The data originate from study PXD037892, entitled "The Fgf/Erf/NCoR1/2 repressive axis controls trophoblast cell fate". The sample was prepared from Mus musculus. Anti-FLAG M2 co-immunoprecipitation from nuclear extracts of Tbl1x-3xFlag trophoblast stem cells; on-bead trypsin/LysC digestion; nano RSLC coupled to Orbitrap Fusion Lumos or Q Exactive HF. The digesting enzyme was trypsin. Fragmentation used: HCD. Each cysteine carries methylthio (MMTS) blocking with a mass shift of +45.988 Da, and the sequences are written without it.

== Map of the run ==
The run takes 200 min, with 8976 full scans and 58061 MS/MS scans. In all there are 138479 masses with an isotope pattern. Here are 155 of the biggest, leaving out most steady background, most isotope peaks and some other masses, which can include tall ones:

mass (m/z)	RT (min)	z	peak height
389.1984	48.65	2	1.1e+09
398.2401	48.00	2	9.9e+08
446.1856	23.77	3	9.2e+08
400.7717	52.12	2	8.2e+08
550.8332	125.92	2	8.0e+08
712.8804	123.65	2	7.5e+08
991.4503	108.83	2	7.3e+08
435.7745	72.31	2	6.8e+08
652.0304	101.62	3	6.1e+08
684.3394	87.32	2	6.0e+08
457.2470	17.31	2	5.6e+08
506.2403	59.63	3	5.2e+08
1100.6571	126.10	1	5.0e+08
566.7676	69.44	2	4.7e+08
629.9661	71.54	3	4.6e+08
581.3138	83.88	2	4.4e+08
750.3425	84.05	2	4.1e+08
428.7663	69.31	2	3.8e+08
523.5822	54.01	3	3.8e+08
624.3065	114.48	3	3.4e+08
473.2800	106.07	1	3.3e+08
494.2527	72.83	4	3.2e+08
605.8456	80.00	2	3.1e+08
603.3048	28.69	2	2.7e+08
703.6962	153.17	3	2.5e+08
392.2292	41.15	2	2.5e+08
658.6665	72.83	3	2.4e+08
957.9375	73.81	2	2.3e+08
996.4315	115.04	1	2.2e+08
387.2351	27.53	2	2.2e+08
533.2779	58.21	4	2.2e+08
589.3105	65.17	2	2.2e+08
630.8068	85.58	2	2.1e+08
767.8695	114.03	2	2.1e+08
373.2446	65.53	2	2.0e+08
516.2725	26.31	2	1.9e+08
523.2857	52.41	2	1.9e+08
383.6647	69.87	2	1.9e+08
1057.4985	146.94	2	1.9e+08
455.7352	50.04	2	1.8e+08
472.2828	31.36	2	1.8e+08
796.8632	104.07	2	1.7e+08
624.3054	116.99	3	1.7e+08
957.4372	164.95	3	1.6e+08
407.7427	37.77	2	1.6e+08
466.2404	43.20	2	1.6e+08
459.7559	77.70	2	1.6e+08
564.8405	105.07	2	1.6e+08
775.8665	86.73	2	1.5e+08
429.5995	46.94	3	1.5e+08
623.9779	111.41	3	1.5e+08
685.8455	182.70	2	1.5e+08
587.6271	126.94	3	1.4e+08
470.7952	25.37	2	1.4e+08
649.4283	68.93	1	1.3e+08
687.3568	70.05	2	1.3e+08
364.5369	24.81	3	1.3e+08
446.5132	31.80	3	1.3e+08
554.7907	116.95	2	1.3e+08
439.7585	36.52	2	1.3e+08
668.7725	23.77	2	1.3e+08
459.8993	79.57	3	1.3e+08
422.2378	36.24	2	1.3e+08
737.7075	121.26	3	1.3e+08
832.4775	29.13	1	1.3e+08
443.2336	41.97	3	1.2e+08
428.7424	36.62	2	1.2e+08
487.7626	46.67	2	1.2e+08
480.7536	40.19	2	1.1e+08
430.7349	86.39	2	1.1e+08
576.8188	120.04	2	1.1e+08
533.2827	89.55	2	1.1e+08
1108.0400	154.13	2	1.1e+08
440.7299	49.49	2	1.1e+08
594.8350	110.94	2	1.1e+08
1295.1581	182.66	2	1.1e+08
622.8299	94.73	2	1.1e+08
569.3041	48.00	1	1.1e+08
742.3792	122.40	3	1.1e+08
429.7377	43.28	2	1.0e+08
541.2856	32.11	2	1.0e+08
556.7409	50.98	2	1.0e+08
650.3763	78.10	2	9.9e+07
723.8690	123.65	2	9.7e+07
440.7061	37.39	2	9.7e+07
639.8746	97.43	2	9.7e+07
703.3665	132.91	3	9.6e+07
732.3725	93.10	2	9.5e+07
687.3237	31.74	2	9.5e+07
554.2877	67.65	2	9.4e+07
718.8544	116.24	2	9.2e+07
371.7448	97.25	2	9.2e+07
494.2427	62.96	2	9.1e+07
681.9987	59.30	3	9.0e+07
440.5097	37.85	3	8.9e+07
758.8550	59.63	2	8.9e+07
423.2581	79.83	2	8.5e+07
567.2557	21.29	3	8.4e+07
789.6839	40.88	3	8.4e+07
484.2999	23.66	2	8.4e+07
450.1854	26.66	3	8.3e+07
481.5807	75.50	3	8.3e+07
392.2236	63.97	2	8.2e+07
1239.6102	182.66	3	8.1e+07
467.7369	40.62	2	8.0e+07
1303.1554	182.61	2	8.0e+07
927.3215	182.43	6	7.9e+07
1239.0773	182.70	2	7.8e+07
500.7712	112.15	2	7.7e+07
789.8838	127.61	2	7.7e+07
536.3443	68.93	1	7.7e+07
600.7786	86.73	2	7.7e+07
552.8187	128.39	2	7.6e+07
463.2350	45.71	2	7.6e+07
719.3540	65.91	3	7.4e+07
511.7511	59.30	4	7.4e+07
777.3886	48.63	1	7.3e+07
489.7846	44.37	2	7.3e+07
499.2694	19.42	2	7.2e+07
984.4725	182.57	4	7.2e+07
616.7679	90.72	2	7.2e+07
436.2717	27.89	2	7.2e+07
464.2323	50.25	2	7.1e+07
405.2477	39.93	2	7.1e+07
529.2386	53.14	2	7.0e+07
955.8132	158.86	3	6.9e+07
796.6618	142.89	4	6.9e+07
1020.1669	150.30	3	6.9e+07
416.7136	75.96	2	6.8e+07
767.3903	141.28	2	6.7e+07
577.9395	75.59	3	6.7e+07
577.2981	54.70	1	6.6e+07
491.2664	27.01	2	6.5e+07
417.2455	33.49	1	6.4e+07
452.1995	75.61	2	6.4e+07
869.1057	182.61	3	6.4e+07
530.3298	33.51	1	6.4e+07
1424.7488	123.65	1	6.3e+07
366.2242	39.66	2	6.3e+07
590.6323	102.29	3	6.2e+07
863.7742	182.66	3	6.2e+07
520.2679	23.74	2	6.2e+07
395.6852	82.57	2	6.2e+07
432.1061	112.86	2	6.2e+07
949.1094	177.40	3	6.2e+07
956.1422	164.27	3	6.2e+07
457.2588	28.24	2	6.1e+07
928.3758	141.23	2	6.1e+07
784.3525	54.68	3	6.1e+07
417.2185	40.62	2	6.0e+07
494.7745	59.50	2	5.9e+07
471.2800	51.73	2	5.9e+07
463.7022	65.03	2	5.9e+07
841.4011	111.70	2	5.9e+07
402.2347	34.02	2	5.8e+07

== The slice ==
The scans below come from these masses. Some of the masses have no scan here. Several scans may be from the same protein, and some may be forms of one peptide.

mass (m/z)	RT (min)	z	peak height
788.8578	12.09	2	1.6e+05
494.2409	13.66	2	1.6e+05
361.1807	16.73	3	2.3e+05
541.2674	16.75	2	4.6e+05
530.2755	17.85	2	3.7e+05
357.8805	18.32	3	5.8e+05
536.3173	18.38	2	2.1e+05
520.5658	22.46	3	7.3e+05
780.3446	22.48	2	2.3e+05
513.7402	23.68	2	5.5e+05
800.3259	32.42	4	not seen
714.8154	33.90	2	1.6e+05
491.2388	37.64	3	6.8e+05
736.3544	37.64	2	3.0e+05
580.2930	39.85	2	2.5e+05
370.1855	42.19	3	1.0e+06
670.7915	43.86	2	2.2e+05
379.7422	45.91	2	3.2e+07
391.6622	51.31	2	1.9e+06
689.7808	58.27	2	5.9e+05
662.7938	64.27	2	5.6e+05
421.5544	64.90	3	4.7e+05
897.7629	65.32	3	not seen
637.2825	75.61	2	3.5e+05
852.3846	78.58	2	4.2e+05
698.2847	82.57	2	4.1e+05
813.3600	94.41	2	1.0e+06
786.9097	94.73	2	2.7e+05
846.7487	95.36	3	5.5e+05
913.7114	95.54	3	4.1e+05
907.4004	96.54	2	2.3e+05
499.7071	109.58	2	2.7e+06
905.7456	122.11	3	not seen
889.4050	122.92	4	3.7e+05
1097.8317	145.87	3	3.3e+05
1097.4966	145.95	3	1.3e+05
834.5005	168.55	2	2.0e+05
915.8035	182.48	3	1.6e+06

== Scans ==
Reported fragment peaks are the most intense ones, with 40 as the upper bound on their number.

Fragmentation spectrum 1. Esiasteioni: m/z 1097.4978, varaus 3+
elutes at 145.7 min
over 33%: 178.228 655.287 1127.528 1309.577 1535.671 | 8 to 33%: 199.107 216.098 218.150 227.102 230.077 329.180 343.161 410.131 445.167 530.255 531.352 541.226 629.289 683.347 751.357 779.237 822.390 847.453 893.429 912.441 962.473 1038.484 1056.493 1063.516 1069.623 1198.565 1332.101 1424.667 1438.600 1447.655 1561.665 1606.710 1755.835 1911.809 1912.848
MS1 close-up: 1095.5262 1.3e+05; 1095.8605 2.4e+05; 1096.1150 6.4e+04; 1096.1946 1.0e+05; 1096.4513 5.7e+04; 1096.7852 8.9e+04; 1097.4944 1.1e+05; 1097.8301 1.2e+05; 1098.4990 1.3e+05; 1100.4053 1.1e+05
Fragment ions: y2 = 218.15, y5 = 531.35, y8 = 847.45, y9 = 962.47, y10 = 1063.52, y12 = 1309.58, y12^2 = 655.29, y14 = 1535.67, y15 = 1606.71, b2 = 216.10, b5 = 445.17, b7 = 629.29, b6-17 = 541.23, PE-28 internal = 199.11, PE internal = 227.10, ND internal = 230.08, DGGL internal = 343.16
Plausible peptides: {"TNDGGLAAGSPAMHVASFAPEPCTDNSDSLIAK": "90%"}
From: A-kinase anchor protein 8 (Akap8, Q9DBR0)

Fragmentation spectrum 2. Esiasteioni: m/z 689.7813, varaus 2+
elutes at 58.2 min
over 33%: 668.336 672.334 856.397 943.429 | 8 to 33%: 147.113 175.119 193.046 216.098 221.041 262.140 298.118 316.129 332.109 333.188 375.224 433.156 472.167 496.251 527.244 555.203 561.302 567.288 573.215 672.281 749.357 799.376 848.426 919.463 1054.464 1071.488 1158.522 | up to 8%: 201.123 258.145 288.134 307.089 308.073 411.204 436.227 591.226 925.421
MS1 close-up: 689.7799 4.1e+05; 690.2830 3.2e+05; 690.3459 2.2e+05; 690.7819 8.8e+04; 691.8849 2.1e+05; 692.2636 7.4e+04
Fragment ions: y1 = 175.12, y3 = 333.19, y4 = 496.25, y5 = 567.29, y6 = 668.34, y7 = 799.38, y8 = 856.40, y9 = 943.43, y10 = 1071.49, y11 = 1158.52, b2 = 221.04, b3 = 308.07, y9-18 = 925.42, y10-17 = 1054.46, y10-18^2 = 527.24, a2 = 193.05, SQ internal = 216.10
Plausible peptides: {"CASQSGMTAYGTR": "99%"}
From: Calponin-2 (Cnn2, Q08093)

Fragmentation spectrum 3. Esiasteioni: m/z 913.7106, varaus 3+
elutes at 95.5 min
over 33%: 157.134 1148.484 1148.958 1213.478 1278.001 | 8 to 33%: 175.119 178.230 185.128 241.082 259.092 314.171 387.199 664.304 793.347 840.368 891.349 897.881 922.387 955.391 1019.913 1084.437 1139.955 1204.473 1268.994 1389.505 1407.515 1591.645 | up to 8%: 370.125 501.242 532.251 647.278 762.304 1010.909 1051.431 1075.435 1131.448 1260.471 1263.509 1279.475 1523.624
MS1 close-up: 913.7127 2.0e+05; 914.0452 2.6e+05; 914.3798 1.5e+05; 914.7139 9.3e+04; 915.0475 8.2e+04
Fragment ions: y1 = 175.12, y3 = 387.20, y4 = 501.24, y5 = 664.30, y6 = 793.35, y7 = 922.39, y8 = 1051.43, y9 = 1148.48, y10 = 1263.51, y12 = 1523.62, y13^2 = 840.37, y14^2 = 897.88, y15^2 = 955.39, y16^2 = 1019.91, y17^2 = 1084.44, y18^2 = 1148.96, y19^2 = 1213.48, y20^2 = 1278.00, b2 = 185.13, b3 = 314.17, b13 = 1591.65, y5-17 = 647.28, y9-17 = 1131.45, y16-18^2 = 1010.91, y17-18^2 = 1075.44, y18-18^2 = 1139.96, y19-18^2 = 1204.47, y20-18^2 = 1268.99, a2 = 157.13, EE-18 internal = 241.08, EE internal = 259.09, DRPY internal = 532.25
Plausible peptides: {"ALEEEEEDDRPYDPEEEYNPDR": "99%"}
From: Death-inducer obliterator 1 (Dido1, Q8C9B9)

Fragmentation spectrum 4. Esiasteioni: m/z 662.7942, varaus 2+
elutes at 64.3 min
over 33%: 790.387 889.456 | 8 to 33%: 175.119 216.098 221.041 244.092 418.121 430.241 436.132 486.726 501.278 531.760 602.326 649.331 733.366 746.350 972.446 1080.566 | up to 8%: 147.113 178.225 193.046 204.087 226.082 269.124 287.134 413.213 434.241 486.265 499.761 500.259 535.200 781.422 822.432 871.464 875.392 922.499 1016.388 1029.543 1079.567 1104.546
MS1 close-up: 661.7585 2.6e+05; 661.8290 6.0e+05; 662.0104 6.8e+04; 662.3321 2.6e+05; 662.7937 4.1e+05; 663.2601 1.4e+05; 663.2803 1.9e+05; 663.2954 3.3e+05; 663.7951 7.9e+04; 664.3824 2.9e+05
Fragment ions: y1 = 175.12, y4 = 430.24, y5 = 501.28, y6 = 602.33, y7 = 733.37, y8 = 790.39, y9 = 889.46, y11 = 1104.55, b2 = 221.04, b4 = 436.13, b5 = 535.20, y4-17 = 413.21, y10-18^2 = 500.26, b4-18 = 418.12, a2 = 193.05, SQ internal = 216.10, ASQ-18 internal = 269.12, ASQ internal = 287.13
Plausible peptides: {"CASQVGMTAPGTR": "99%"}
From: Calponin-2 (Cnn2, Q08093)

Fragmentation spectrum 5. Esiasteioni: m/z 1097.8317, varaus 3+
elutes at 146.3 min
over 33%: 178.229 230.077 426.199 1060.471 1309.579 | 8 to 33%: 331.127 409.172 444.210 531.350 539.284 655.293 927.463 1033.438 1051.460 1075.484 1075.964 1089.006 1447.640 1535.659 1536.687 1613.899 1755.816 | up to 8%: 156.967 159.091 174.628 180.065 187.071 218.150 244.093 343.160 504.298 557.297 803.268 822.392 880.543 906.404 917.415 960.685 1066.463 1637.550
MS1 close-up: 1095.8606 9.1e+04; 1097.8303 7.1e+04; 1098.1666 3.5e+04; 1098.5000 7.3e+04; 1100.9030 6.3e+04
Fragment ions: y2 = 218.15, y5 = 531.35, y12 = 1309.58, y12^2 = 655.29, b3 = 331.13, b19 = 1755.82
Plausible peptides: {"TNDGGLAAGSPAMHVASFAPEPCTDNSDSLIAK with an M+1 precursor": "60%", "other": "40%"}
From: A-kinase anchor protein 8 (Akap8, Q9DBR0), if the peptide is right

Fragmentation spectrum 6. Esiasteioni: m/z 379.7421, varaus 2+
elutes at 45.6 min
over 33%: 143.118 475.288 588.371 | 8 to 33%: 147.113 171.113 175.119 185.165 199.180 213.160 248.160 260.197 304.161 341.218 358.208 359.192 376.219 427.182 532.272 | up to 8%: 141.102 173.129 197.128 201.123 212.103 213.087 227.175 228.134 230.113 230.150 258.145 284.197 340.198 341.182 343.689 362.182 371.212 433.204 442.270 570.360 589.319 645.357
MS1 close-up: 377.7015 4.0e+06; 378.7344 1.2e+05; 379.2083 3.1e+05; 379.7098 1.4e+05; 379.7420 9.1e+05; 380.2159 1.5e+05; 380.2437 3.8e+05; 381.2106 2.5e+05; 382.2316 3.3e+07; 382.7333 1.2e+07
Fragment ions: y1 = 147.11, y2 = 248.16, y3 = 376.22, y4 = 475.29, y5 = 588.37, b2 = 171.11, b3 = 284.20, y2-18 = 230.15, y3-18 = 358.21, y3-17 = 359.19, y5-18 = 570.36, a2 = 143.12, LV-28 internal = 185.17, IL-28 internal = 199.18, QT-18 internal = 212.10, LV internal = 213.16, IL internal = 227.18, VQ internal = 228.13, QT internal = 230.11, LVQ internal = 341.22
Plausible peptides: {"GILVQTK": "80%", "other": "20%"}

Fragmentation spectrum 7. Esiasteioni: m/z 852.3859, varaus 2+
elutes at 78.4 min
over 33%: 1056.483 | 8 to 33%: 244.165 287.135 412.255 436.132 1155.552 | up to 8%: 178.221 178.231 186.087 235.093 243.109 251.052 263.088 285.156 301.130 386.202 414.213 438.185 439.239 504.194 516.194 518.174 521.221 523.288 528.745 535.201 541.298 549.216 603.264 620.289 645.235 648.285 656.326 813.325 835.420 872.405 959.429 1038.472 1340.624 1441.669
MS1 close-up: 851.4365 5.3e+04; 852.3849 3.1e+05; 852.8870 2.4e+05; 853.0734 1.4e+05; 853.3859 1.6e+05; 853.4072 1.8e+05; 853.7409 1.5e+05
Fragment ions: y2 = 244.17, y4 = 412.26, y5 = 541.30, y6 = 656.33, y8 = 872.41, y9 = 959.43, y10 = 1056.48, y10^2 = 528.75, y11 = 1155.55, y13 = 1340.62, y14 = 1441.67, b2 = 263.09, b5 = 549.22, b6 = 648.29, y5-18 = 523.29, y10-18 = 1038.47, a2 = 235.09, a5 = 521.22, a6 = 620.29, GQ internal = 186.09, CT internal = 251.05, GQV internal = 285.16, TGQ internal = 287.14, TGQV internal = 386.20, CTGQ internal = 436.13, PSSED internal = 516.19, PSSEDE internal = 645.24
Plausible peptides: {"ICTGQVPSSEDEPAPK": "99%"}
From: Death-inducer obliterator 1 (Dido1, Q8C9B9)

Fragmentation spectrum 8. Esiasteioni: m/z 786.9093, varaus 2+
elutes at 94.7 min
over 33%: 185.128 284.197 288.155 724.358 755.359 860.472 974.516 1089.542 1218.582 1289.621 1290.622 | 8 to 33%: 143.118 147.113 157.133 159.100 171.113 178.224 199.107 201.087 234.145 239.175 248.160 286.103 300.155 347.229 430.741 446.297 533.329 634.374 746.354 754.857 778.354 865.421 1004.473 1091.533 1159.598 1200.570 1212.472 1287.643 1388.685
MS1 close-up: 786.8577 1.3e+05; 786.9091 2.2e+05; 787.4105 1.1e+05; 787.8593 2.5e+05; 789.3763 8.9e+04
Fragment ions: y1 = 147.11, y2 = 234.15, y3 = 347.23, y4 = 446.30, y5 = 533.33, y6 = 634.37, y8 = 860.47, y8^2 = 430.74, y9 = 974.52, y10 = 1089.54, y11 = 1218.58, y12 = 1289.62, y13 = 1388.69, b2 = 185.13, b3 = 284.20, y11-18 = 1200.57, a2 = 157.13, AV-28 internal = 143.12, AV internal = 171.11, AE internal = 201.09, TSV internal = 288.16, VAE internal = 300.16, y12 isotope = 1290.62
Plausible peptides: {"LAVAEDNPETSVLSK": "99%"}
From: TATA box-binding protein-associated factor RNA polymerase I subunit A (Taf1a, P97357)

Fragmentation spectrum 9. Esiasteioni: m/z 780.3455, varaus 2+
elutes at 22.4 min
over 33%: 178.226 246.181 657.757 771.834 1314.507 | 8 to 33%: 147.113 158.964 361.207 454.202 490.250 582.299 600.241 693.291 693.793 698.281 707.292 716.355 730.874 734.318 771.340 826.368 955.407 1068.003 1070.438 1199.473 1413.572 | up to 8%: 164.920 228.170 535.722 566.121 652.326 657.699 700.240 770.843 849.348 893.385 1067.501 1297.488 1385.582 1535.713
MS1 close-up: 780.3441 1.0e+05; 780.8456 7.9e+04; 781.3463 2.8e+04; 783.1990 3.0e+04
Fragment ions: y1 = 147.11, y2 = 246.18, y3 = 361.21, y4 = 490.25, y6 = 734.32, y7 = 849.35, b4 = 454.20, b5 = 582.30, b7 = 826.37, b8 = 955.41, b9 = 1070.44, b9^2 = 535.72, b10 = 1199.47, b10^2 = 600.24, b11 = 1314.51, b11^2 = 657.76, b12 = 1413.57, b12^2 = 707.29, y2-18 = 228.17, b11-17 = 1297.49, b12-18^2 = 698.28, a12 = 1385.58, precursor-18^2 = 771.34, precursor-17^2 = 771.83
Plausible peptides: {"[Gln->pyro-Glu]-QRGEKEDEDEDVK": "99%"}
From: A-kinase anchor protein 8 (Akap8, Q9DBR0)

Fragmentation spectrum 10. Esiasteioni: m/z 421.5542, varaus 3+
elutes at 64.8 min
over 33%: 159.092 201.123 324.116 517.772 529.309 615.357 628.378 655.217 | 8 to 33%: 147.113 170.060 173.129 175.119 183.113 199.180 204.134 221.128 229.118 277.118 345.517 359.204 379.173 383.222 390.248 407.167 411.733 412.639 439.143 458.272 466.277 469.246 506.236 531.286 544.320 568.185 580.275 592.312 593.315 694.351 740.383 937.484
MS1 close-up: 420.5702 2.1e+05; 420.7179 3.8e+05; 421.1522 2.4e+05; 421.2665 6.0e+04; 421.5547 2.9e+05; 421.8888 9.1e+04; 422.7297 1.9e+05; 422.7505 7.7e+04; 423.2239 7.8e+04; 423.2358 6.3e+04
Fragment ions: y1 = 175.12, y3 = 359.20, y4 = 458.27, y5 = 529.31, y6 = 628.38, y7^2 = 383.22, y8^2 = 411.73, y9 = 937.48, y9^2 = 469.25, y10^2 = 517.77, y10^3 = 345.52, b2 = 229.12, y4-17^2 = 221.13, a2 = 201.12, PDGH internal = 407.17, PDGHV internal = 506.24
Plausible peptides: {"DLPDGHVAVSPR": "99%"}
From: Isoform 10 of Calmodulin-regulated spectrin-associated protein 3 (Camsap3, Q80VC9-10)

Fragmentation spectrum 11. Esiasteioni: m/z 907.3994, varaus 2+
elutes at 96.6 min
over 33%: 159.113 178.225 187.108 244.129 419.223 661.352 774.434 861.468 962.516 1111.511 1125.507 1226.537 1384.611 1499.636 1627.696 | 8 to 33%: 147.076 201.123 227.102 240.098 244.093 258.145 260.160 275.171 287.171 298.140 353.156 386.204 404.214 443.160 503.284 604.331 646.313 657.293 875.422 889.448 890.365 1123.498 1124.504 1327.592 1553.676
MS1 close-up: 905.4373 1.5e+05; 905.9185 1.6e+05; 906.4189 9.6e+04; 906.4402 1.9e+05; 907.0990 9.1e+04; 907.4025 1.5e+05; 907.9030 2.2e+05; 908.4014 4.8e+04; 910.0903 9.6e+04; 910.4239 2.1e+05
Fragment ions: y2 = 275.17, y3 = 404.21, y4 = 503.28, y5 = 604.33, y6 = 661.35, y7 = 774.43, y8 = 861.47, y9 = 962.52, y10 = 1111.51, y11 = 1226.54, y12 = 1327.59, y13 = 1384.61, y14 = 1499.64, y16 = 1627.70, b2 = 187.11, b3 = 244.13, y2-17 = 258.15, y3-18 = 386.20, a2 = 159.11, SI internal = 201.12, GAD internal = 244.09
Plausible peptides: {"SVGADGTDCTSIGTVEQK": "99%"}
From: Death-inducer obliterator 1 (Dido1, Q8C9B9)

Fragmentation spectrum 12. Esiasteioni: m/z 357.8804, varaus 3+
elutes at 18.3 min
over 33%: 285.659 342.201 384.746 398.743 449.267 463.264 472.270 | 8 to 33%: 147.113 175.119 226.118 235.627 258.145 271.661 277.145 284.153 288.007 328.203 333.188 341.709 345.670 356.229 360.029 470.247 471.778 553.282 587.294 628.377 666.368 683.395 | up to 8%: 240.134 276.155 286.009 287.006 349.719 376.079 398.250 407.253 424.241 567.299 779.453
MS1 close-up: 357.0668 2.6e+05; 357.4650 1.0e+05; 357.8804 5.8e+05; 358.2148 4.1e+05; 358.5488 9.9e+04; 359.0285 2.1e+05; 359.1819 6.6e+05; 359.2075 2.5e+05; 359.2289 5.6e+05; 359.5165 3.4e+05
Fragment ions: y1 = 147.11, y2 = 276.16, b4^2 = 285.66, b5 = 683.40, b5^2 = 342.20, b6^2 = 398.74, b7^2 = 463.26, y2-18 = 258.15, b3-17 = 424.24, b4-17 = 553.28, b4-17^2 = 277.15, b5-17 = 666.37, b6-17 = 779.45
Plausible peptides: {"RRQELLEK": "99%"}
From: A-kinase anchor protein 8 (Akap8, Q9DBR0) (or a close relative)

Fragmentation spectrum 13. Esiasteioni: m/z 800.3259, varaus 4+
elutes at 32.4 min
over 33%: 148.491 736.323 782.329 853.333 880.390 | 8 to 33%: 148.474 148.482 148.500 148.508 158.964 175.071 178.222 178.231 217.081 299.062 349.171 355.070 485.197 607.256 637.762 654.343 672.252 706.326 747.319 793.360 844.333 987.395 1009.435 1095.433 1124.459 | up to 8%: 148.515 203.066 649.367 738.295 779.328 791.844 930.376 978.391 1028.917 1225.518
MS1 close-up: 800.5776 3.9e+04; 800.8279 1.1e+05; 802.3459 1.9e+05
Fragment ions: y3 = 349.17, y5 = 607.26, y6 = 706.33, y7 = 793.36, y8 = 880.39, y9 = 1009.44, y10 = 1124.46, y11 = 1225.52, y14^2 = 747.32, b2 = 203.07, b13^2 = 738.30, b15^2 = 853.33, b17^2 = 930.38, b18^2 = 987.40, b20^2 = 1095.43, b15-18^2 = 844.33, b18-18^2 = 978.39, b19-18^2 = 1028.92, a2 = 175.07, DT internal = 217.08, PGNTD internal = 485.20
Plausible peptides: {"SDTEDSQHTHAEHTEPGNTDESSVEESDK": "90%"}
From: ATPase family AAA domain-containing protein 2 (Atad2, G3X963)

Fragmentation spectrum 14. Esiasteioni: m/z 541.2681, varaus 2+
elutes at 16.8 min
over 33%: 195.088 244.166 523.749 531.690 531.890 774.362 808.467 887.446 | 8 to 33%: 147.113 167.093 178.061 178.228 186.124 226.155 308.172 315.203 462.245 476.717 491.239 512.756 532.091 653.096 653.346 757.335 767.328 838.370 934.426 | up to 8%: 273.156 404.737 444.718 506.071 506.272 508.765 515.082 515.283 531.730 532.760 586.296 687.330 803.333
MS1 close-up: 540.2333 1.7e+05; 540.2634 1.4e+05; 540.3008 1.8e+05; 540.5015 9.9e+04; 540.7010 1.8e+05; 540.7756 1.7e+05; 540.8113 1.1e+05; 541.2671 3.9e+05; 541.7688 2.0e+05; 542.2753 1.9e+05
Fragment ions: y1 = 147.11, y2 = 244.17, y3 = 315.20, y6 = 687.33, y7 = 774.36, y8 = 887.45, y9^2 = 512.76, b2 = 195.09, b3 = 308.17, b7 = 767.33, b8 = 838.37, y2-18 = 226.16, y7-17 = 757.34, b5-18 = 491.24, a2 = 167.09
Plausible peptides: {"GHLSNEEAPK": "99%"}
From: Death-inducer obliterator 1 (Dido1, Q8C9B9)

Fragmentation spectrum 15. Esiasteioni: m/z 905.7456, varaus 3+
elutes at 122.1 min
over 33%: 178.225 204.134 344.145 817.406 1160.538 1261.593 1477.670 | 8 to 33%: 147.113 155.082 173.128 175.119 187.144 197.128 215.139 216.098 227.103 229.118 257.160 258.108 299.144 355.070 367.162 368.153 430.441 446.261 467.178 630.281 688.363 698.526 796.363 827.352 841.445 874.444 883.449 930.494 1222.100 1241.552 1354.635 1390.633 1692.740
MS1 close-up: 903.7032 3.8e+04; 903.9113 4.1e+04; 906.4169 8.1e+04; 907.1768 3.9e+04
Fragment ions: y1 = 147.11, y2 = 204.13, y4 = 446.26, y6 = 688.36, y7 = 817.41, y8 = 930.49, y10 = 1160.54, y11 = 1261.59, y12 = 1390.63, y13 = 1477.67, b2 = 258.11, b8 = 827.35, b4-17 = 467.18, GP internal = 155.08, PV internal = 197.13, SQ internal = 216.10, EP internal = 227.10, DI internal = 229.12, DDI internal = 344.15
Plausible peptides: {"QEPEASQGPVSQSETDDIENQLEGK": "99%"}
From: Death-inducer obliterator 1 (Dido1, Q8C9B9)

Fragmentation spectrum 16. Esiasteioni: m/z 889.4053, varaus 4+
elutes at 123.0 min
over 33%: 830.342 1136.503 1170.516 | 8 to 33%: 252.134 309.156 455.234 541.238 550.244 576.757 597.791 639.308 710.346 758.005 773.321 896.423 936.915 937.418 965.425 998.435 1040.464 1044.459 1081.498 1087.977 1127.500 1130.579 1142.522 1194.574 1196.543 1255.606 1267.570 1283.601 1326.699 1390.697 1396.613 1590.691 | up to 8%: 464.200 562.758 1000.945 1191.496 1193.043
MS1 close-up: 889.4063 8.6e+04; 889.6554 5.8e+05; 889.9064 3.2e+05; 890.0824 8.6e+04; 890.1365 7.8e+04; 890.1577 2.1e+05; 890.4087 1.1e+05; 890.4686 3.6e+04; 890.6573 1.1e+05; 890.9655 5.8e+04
Fragment ions: y5 = 639.31, y6 = 710.35, y7 = 896.42, y9 = 1081.50, y10 = 1196.54, y11 = 1267.57, y12 = 1396.61, y14 = 1590.69, y17^2 = 936.92, y18^2 = 965.43, y19^2 = 1000.95, y20^2 = 1044.46, y21^2 = 1087.98, y22^2 = 1136.50, y22^3 = 758.01, y23^2 = 1193.04, b6 = 773.32, b7 = 830.34, b8^2 = 464.20, b9 = 998.44, b10^2 = 550.24, b11 = 1170.52, b12 = 1283.60, b33^3 = 1127.50, b10-18^2 = 541.24, b11-18^2 = 576.76, a11 = 1142.52, a12 = 1255.61, y17^2 isotope = 937.42
Plausible peptides: {"DRWDEAGPATALPSSAGPGQGHEADGQWATSEFR": "99%"}
From: Death-inducer obliterator 1 (Dido1, Q8C9B9)

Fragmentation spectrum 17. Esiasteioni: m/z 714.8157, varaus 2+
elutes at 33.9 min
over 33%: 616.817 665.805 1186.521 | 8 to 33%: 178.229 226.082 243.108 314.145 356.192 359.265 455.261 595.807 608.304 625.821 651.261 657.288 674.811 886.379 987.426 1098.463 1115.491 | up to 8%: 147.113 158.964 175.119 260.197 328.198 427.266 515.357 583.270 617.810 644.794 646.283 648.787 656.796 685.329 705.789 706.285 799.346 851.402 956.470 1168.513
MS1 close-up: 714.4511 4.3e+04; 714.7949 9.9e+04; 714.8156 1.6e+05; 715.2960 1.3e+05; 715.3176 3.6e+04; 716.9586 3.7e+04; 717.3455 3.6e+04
Fragment ions: y1 = 147.11, y5 = 583.27, y7 = 799.35, y8 = 886.38, y9 = 987.43, y10 = 1115.49, y11 = 1186.52, b2 = 243.11, b3 = 314.15, y10-17 = 1098.46, y11-18 = 1168.51, y12-18^2 = 648.79, b2-17 = 226.08
Plausible peptides: {"NQAQTSSESSFDK": "99%"}
From: ATPase family AAA domain-containing protein 2 (Atad2, G3X963)

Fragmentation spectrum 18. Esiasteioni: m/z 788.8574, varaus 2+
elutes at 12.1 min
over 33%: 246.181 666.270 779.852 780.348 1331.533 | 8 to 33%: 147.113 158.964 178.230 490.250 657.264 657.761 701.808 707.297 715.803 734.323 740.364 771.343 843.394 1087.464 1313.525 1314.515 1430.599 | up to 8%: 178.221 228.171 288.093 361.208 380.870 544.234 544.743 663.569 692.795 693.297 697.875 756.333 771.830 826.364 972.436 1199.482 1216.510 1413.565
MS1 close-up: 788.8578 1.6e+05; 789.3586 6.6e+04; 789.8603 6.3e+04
Compared with scan 9, this peptide measures about 17.02 Da heavier. Recurring here: that scan's y1, y2, y3, y4 and y6. Shifted by that mass, divided by the ion's charge: that scan's b7 to 843.39, b8 to 972.44, b9 to 1087.46, b9^2 to 544.23, b10 to 1216.51.
Fragment ions: y1 = 147.11, y2 = 246.18, y3 = 361.21, y4 = 490.25, y6 = 734.32, b7 = 843.39, b8 = 972.44, b9 = 1087.46, b9^2 = 544.23, b10 = 1216.51, b11 = 1331.53, b11^2 = 666.27, b12 = 1430.60, b12^2 = 715.80, y2-18 = 228.17, y9-18^2 = 544.74, b7-17 = 826.36, b10-17 = 1199.48, b11-18 = 1313.53, b11-17 = 1314.52, b11-18^2 = 657.26, b11-17^2 = 657.76, b12-17 = 1413.57, b12-17^2 = 707.30, precursor-18^2 = 779.85, precursor-17^2 = 780.35
Plausible peptides: {"QRGEKEDEDEDVK": "99%"}
From: A-kinase anchor protein 8 (Akap8, Q9DBR0)

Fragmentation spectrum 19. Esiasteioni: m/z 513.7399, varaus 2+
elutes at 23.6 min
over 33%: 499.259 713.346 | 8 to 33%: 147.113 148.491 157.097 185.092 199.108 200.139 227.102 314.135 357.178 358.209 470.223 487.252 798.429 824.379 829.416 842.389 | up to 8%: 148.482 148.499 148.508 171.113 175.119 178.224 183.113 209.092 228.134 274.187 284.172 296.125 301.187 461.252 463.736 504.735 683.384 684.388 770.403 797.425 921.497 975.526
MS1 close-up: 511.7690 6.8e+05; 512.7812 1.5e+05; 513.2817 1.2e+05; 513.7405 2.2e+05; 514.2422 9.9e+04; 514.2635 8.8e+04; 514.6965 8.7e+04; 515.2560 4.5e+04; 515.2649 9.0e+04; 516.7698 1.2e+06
Fragment ions: y1 = 147.11, y3 = 301.19, y4 = 358.21, y5 = 487.25, y7 = 713.35, y7^2 = 357.18, y8 = 842.39, y9^2 = 470.22, b2 = 185.09, b3 = 314.14, y8-18 = 824.38, b3-18 = 296.13, a2 = 157.10, precursor-18^2 = 504.74, PE-28 internal = 199.11, PE-18 internal = 209.09, PE internal = 227.10
Plausible peptides: {"SPEPEEGPGK": "99%"}
From: PHD finger protein 20 (Phf20, Q8BLG0)

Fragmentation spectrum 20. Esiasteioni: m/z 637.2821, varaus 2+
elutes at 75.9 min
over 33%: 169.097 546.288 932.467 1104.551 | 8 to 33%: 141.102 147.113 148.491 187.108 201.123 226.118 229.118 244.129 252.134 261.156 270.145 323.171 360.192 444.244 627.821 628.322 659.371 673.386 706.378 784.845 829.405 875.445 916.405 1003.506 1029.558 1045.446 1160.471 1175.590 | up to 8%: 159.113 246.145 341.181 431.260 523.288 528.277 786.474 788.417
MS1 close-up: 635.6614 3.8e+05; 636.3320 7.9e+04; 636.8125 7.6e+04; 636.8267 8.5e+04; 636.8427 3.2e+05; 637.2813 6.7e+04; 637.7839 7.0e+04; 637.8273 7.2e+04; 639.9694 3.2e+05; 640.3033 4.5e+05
Fragment ions: y1 = 147.11, y5 = 523.29, y8 = 916.41, y9 = 1045.45, y10 = 1160.47, b2 = 229.12, a2 = 201.12
Plausible peptides: {"LDEDDYAYAAK": "90%"}
From: TATA box-binding protein-associated factor RNA polymerase I subunit A (Taf1a, P97357)
Further peaks fit a co-eluting peptide: DKNELLEAVNK [z=2] - b2 = 244.13, y2 = 261.16, y4 = 431.26, y6 = 673.39, y7 = 786.47, y9 = 1029.56

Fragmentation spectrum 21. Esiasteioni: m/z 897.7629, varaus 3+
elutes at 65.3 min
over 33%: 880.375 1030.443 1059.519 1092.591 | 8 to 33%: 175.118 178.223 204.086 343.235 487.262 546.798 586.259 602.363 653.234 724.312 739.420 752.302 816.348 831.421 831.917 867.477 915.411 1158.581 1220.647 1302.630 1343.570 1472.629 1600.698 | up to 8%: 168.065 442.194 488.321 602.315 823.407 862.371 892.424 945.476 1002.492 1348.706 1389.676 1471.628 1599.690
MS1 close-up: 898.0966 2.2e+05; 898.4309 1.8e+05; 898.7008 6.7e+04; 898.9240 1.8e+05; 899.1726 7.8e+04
Fragment ions: y1 = 175.12, y4 = 488.32, y5 = 602.36, y6 = 739.42, y7 = 867.48, y9 = 1092.59, y9^2 = 546.80, y10 = 1220.65, y11 = 1348.71, y14^2 = 831.42, b6 = 586.26, b8 = 816.35, b9 = 915.41, b10 = 1030.44, b13 = 1343.57, b14 = 1471.63, b15 = 1599.69, y10-17^2 = 602.32, PSEQ internal = 442.19, y14^2 isotope = 831.92, b14 isotope = 1472.63, b15 isotope = 1600.70
Plausible peptides: {"REGAGDTEVDPSEQQPQQHNLSLR": "99%"}
From: Death-inducer obliterator 1 (Dido1, Q8C9B9)

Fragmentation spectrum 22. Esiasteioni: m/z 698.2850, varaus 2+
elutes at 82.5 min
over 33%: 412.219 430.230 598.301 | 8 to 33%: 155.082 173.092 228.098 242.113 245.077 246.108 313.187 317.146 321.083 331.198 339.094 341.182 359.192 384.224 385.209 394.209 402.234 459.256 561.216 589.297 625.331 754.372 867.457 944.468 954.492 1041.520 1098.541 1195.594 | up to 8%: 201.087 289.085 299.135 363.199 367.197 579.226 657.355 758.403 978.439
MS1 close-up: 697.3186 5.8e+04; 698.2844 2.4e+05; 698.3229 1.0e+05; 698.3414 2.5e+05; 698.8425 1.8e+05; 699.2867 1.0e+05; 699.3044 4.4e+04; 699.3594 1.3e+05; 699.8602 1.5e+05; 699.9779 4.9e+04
Fragment ions: y9 = 978.44, b2 = 289.09
Plausible peptides: {"[Acetyl]-MDEAETDATENK": "60%", "other": "40%"}
From: Polycomb group RING finger protein 6 (Pcgf6, Q99NA9), if the peptide is right
Further peaks fit a co-eluting peptide: AEPGSSLEYVSTR [z=2] - b2 = 201.09, y3 = 363.20, y5 = 625.33, y6 = 754.37, y7 = 867.46, y8 = 954.49, y9 = 1041.52, y10 = 1098.54, y11 = 1195.59

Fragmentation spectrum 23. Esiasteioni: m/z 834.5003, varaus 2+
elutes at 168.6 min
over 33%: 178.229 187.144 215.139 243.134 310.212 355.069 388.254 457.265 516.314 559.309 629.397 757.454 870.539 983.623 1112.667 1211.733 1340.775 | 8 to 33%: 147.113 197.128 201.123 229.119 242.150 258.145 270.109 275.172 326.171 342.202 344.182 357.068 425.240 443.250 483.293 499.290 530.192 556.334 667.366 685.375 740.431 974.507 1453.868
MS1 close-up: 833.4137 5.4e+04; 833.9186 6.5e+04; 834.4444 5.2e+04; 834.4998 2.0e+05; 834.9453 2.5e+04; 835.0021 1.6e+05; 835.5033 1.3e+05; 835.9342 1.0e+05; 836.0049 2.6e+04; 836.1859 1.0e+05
Fragment ions: y1 = 147.11, y2 = 275.17, y3 = 388.25, y4 = 516.31, y5 = 629.40, y6 = 757.45, y7 = 870.54, y8 = 983.62, y9 = 1112.67, y10 = 1211.73, y11 = 1340.78, y12 = 1453.87, b2 = 215.14, b4 = 457.27, b5 = 556.33, b6 = 685.38, y2-17 = 258.15, y4-17 = 499.29, y6-17 = 740.43, b2-18 = 197.13, b3-18 = 310.21, b6-18 = 667.37, a2 = 187.14, EV-28 internal = 201.12, EV internal = 229.12, LQ internal = 242.15, LE internal = 243.13, TLE-18 internal = 326.17, LEV internal = 342.20, TLE internal = 344.18, TLEV internal = 443.25, LQLQ internal = 483.29
Plausible peptides: {"LTLEVELLQLQIQK": "99%"}
From: C4b-binding protein (C4bpa, P08607)

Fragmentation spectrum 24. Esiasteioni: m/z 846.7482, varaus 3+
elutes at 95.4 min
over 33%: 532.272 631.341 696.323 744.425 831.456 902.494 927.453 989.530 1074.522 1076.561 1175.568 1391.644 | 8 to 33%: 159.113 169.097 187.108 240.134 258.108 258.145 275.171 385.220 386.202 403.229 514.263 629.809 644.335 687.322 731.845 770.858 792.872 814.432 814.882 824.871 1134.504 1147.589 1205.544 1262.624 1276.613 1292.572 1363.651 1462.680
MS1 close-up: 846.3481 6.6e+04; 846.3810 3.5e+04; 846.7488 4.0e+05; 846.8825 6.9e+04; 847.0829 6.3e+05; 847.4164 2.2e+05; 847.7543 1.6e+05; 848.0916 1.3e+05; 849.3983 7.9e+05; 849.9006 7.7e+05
Fragment ions: y2 = 275.17, y3 = 403.23, y4 = 532.27, y5 = 631.34, y6 = 744.43, y7 = 831.46, y8 = 902.49, y9 = 989.53, y10 = 1076.56, y11 = 1147.59, y12 = 1262.62, b2 = 187.11, b3 = 258.15, b6 = 644.34, b9 = 927.45, b10 = 1074.52, b11 = 1175.57, b12 = 1276.61, b13 = 1391.64, b13^2 = 696.32, b14 = 1462.68, b14^2 = 731.85, y3-18 = 385.22, y3-17 = 386.20, y4-18 = 514.26, y7-17 = 814.43, b2-18 = 169.10, b3-18 = 240.13, b12-18^2 = 629.81, b13-18^2 = 687.32, a2 = 159.11, a13 = 1363.65, EQ internal = 258.11
Plausible peptides: {"VSATERPADFTTDASSASLVEQQK": "99%"}
From: Death-inducer obliterator 1 (Dido1, Q8C9B9)

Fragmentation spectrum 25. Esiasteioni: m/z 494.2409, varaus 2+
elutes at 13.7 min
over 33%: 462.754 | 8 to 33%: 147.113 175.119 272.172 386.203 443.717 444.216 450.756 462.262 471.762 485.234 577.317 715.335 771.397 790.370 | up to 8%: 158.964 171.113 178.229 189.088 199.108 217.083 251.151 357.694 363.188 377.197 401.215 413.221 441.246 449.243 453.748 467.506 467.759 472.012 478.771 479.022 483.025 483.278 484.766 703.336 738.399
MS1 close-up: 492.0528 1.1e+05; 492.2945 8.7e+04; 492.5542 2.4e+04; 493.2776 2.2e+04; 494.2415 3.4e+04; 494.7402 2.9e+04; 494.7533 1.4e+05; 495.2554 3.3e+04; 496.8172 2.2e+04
Fragment ions: y1 = 147.11, y3 = 363.19, y5 = 577.32, y6^2 = 357.69, y7 = 771.40, y7^2 = 386.20, y8^2 = 443.72, b2 = 217.08, y7-18^2 = 377.20, a2 = 189.09, precursor-18^2 = 485.23
Plausible peptides: {"TDGHTLSEK": "99%"}
From: CCR4-NOT transcription complex subunit 2 (Cnot2, Q8C5L3)

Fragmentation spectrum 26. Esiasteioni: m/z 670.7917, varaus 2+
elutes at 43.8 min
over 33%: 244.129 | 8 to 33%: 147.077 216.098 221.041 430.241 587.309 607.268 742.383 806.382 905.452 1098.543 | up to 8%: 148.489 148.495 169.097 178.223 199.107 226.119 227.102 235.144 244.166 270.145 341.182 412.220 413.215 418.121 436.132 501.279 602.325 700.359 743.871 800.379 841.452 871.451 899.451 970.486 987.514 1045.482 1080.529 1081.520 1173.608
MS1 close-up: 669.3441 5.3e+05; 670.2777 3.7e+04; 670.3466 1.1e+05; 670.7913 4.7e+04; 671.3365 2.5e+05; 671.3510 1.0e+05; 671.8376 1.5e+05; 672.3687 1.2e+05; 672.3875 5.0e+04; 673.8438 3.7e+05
Against scan 4, this peptide measures about 15.99 Da heavier. Recurring here: that scan's b2, b4, y4, y5 and y6. Moved by the same mass: scan 4's y8 to 806.38, y9 to 905.45.
Fragment ions: y4 = 430.24, y5 = 501.28, y6 = 602.33, y8 = 806.38, y9 = 905.45, b2 = 221.04, b4 = 436.13, y4-17 = 413.22, y8-64 = 742.38, y9-64 = 841.45, b4-18 = 418.12, APG internal = 226.12
Plausible peptides: {"CASQVGM[Oxidation]TAPGTR": "99%"}
From: Calponin-2 (Cnn2, Q08093)
Further peaks fit a co-eluting peptide: APTAALSPEPQDSKEDVKK [z=3] - b2 = 169.10, b3 = 270.15, b4 = 341.18, b5 = 412.22, y10 = 1173.61

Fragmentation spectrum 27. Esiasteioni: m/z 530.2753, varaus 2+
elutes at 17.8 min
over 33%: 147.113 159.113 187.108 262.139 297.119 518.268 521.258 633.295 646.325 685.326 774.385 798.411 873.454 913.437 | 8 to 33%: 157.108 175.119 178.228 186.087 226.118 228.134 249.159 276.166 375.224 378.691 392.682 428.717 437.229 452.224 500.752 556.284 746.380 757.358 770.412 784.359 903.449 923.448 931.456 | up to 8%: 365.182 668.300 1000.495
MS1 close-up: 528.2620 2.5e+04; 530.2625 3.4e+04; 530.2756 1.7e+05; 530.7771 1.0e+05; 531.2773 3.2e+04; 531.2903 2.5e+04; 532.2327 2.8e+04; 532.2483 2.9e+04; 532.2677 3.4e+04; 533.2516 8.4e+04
Fragment ions: y1 = 147.11, y2 = 262.14, y3 = 375.22, y9 = 903.45, y9^2 = 452.22, b6 = 556.28, b7 = 685.33, b8 = 798.41, b9 = 913.44, b7-17 = 668.30, a8 = 770.41
Plausible peptides: {"RPSSAGELDK": "99%"}
From: Death-inducer obliterator 1 (Dido1, Q8C9B9)

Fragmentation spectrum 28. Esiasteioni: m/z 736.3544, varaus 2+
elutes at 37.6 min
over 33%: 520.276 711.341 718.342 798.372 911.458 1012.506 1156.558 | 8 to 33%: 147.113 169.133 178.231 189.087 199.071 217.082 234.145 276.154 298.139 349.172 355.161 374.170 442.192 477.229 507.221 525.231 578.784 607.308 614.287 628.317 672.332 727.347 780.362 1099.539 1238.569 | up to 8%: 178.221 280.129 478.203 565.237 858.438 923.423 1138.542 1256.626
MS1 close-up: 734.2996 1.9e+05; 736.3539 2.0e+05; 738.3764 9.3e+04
Fragment ions: y1 = 147.11, y2 = 234.15, y3 = 349.17, y4 = 477.23, y5 = 614.29, y6 = 711.34, y7 = 798.37, y8 = 911.46, y9 = 1012.51, y10 = 1099.54, y11 = 1156.56, y11^2 = 578.78, y12^2 = 628.32, b2 = 217.08, b12 = 1238.57, y7-18 = 780.36, y11-18 = 1138.54, b2-18 = 199.07, b3-18 = 298.14, b4-18 = 355.16, b5-18 = 442.19, a2 = 189.09, precursor-18^2 = 727.35, PHQD internal = 478.20, PHQDS internal = 565.24
Plausible peptides: {"ESVGSTLSPHQDSK": "99%"}
From: Death-inducer obliterator 1 (Dido1, Q8C9B9)

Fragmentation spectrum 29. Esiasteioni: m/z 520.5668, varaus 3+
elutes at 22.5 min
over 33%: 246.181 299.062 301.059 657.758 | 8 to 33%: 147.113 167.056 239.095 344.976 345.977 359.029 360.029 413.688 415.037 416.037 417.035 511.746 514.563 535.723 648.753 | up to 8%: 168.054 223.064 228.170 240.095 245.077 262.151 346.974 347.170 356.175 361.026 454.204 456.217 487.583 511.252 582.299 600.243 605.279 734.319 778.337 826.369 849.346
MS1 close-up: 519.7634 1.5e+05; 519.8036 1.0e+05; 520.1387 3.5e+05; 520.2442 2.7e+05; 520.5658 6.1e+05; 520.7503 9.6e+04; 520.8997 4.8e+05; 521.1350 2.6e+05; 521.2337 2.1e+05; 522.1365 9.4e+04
Same neutral mass as scan 9, in a different charge state and at about the same time. The peaks in common include scan 9's b7, b9^2, b10^2, b11^2, y1, y2, y6 and y7.
Fragment ions: y1 = 147.11, y2 = 246.18, y5 = 605.28, y6 = 734.32, y7 = 849.35, b4 = 454.20, b5 = 582.30, b6^2 = 356.18, b7 = 826.37, b7^2 = 413.69, b9^2 = 535.72, b10^2 = 600.24, b11^2 = 657.76, y2-18 = 228.17, b6-18^2 = 347.17, b11-18^2 = 648.75, precursor-18^3 = 514.56, ED internal = 245.08
Plausible peptides: {"[Gln->pyro-Glu]-QRGEKEDEDEDVK": "99%"}
From: A-kinase anchor protein 8 (Akap8, Q9DBR0)

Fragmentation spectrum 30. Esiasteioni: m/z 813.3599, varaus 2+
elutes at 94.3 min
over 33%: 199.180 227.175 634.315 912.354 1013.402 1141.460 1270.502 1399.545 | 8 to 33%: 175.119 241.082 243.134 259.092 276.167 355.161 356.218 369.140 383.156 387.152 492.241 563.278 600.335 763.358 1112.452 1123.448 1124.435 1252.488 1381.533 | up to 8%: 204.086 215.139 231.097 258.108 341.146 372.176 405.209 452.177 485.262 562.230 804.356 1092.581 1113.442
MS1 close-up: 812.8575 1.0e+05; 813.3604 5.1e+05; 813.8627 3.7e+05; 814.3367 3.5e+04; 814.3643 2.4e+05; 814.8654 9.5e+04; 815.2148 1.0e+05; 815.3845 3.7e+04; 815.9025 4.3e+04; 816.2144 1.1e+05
Fragment ions: y1 = 175.12, y2 = 276.17, y3 = 405.21, y4 = 492.24, y5 = 563.28, y6 = 634.32, y7 = 763.36, y8 = 912.35, y9 = 1013.40, y10 = 1141.46, y11 = 1270.50, y12 = 1399.55, b2 = 227.18, b3 = 356.22, b4 = 485.26, y10-18 = 1123.45, y10-17 = 1124.44, y10-18^2 = 562.23, y11-18 = 1252.49, y12-18 = 1381.53, a2 = 199.18, precursor-18^2 = 804.36, LE-28 internal = 215.14, ET internal = 231.10, EE-18 internal = 241.08, LE internal = 243.13, EQ internal = 258.11, EE internal = 259.09, EEQ-18 internal = 369.14, LEE internal = 372.18, EEQ internal = 387.15
Plausible peptides: {"LLEEQTCEAASETR": "99%"}
From: A-kinase anchor protein 8 (Akap8, Q9DBR0)

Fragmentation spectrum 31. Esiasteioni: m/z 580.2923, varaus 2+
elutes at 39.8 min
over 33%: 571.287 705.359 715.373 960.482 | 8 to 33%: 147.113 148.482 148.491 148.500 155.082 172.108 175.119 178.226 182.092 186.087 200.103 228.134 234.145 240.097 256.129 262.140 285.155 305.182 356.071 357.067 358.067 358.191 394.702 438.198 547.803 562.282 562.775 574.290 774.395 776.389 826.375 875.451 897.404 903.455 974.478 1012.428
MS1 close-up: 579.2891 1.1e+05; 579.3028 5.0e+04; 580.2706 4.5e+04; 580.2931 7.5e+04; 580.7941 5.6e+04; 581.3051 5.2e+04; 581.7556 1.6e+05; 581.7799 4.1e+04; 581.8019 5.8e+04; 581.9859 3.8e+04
Fragment ions: y1 = 147.11, y2 = 234.15, y3 = 305.18, y7 = 705.36, y9 = 903.46, y10 = 960.48, b2 = 200.10, y8-18^2 = 394.70, b2-18 = 182.09, b3-17 = 240.10, b5-17 = 438.20, a2 = 172.11, precursor-18^2 = 571.29, GP internal = 155.08, GPT internal = 256.13
Plausible peptides: {"QAGPTPMTAASK": "99%"}
From: Death-inducer obliterator 1 (Dido1, Q8C9B9)

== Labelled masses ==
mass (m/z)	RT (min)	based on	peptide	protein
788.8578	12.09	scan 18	QRGEKEDEDEDVK	Akap8
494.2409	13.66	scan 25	TDGHTLSEK	Cnot2
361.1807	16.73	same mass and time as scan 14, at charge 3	GHLSNEEAPK	Dido1
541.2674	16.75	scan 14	GHLSNEEAPK	Dido1
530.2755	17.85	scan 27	RPSSAGELDK	Dido1
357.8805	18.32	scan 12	RRQELLEK	Akap8 (or a close relative)
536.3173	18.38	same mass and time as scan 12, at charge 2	RRQELLEK	Akap8 (or a close relative)
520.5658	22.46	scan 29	[Gln->pyro-Glu]-QRGEKEDEDEDVK	Akap8
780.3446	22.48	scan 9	[Gln->pyro-Glu]-QRGEKEDEDEDVK	Akap8
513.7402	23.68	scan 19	SPEPEEGPGK	Phf20
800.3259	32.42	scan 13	SDTEDSQHTHAEHTEPGNTDESSVEESDK	Atad2
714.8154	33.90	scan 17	NQAQTSSESSFDK	Atad2
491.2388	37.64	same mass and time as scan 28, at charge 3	ESVGSTLSPHQDSK	Dido1
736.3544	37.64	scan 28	ESVGSTLSPHQDSK	Dido1
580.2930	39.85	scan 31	QAGPTPMTAASK	Dido1
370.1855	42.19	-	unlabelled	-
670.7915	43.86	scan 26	CASQVGM[Oxidation]TAPGTR	Cnn2
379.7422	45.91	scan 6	GILVQTK (uncertain)	-
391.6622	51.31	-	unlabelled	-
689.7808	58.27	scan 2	CASQSGMTAYGTR	Cnn2
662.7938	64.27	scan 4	CASQVGMTAPGTR	Cnn2
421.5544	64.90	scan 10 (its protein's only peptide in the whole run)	DLPDGHVAVSPR	Camsap3 (rests on one peptide)
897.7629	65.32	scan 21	REGAGDTEVDPSEQQPQQHNLSLR	Dido1
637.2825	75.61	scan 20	LDEDDYAYAAK	Taf1a
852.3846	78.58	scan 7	ICTGQVPSSEDEPAPK	Dido1
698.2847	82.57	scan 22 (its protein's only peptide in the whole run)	[Acetyl]-MDEAETDATENK (uncertain)	Pcgf6, if the peptide is right (rests on one peptide)
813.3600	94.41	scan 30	LLEEQTCEAASETR	Akap8
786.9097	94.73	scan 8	LAVAEDNPETSVLSK	Taf1a
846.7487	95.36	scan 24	VSATERPADFTTDASSASLVEQQK	Dido1
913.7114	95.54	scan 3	ALEEEEEDDRPYDPEEEYNPDR	Dido1
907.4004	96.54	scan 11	SVGADGTDCTSIGTVEQK	Dido1
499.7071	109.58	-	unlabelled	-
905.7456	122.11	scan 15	QEPEASQGPVSQSETDDIENQLEGK	Dido1
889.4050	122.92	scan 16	DRWDEAGPATALPSSAGPGQGHEADGQWATSEFR	Dido1
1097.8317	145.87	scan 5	TNDGGLAAGSPAMHVASFAPEPCTDNSDSLIAK with an M+1 precursor (uncertain)	Akap8, if the peptide is right
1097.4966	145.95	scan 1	TNDGGLAAGSPAMHVASFAPEPCTDNSDSLIAK	Akap8
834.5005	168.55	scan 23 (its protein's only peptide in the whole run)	LTLEVELLQLQIQK	C4bpa (rests on one peptide)
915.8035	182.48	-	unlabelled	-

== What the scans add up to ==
- Scans 1, 9, 12, 18, 29 and 30: 4 peptides of A-kinase anchor protein 8 (Akap8, Q9DBR0). These scans cover residues 63-95, 353-365, 444-451 and 620-633 of its 687 residues. 1 of the peptides could also come from a close relative. Scan 5 may belong here too.
- Scans 2, 4 and 26: 2 peptides of Calponin-2 (Cnn2, Q08093). These scans cover residues 175-187 and 215-227 of its 305 residues.
- Scans 3, 7, 11, 14, 15, 16, 21, 24, 27, 28 and 31: 11 peptides of Death-inducer obliterator 1 (Dido1, Q8C9B9). These scans cover residues 5-14, 37-60, 214-238, 339-356, 612-623, 852-867, 1196-1205, 1329-1342, 1370-1391, 1446-1469 and 2050-2083 of its 2256 residues.
- Scans 8 and 20: 2 peptides of TATA box-binding protein-associated factor RNA polymerase I subunit A (Taf1a, P97357). These scans cover residues 12-26 and 202-212 of its 453 residues.
- Scans 13 and 17: 2 peptides of ATPase family AAA domain-containing protein 2 (Atad2, G3X963). These scans cover residues 78-90 and 1173-1201 of its 1364 residues.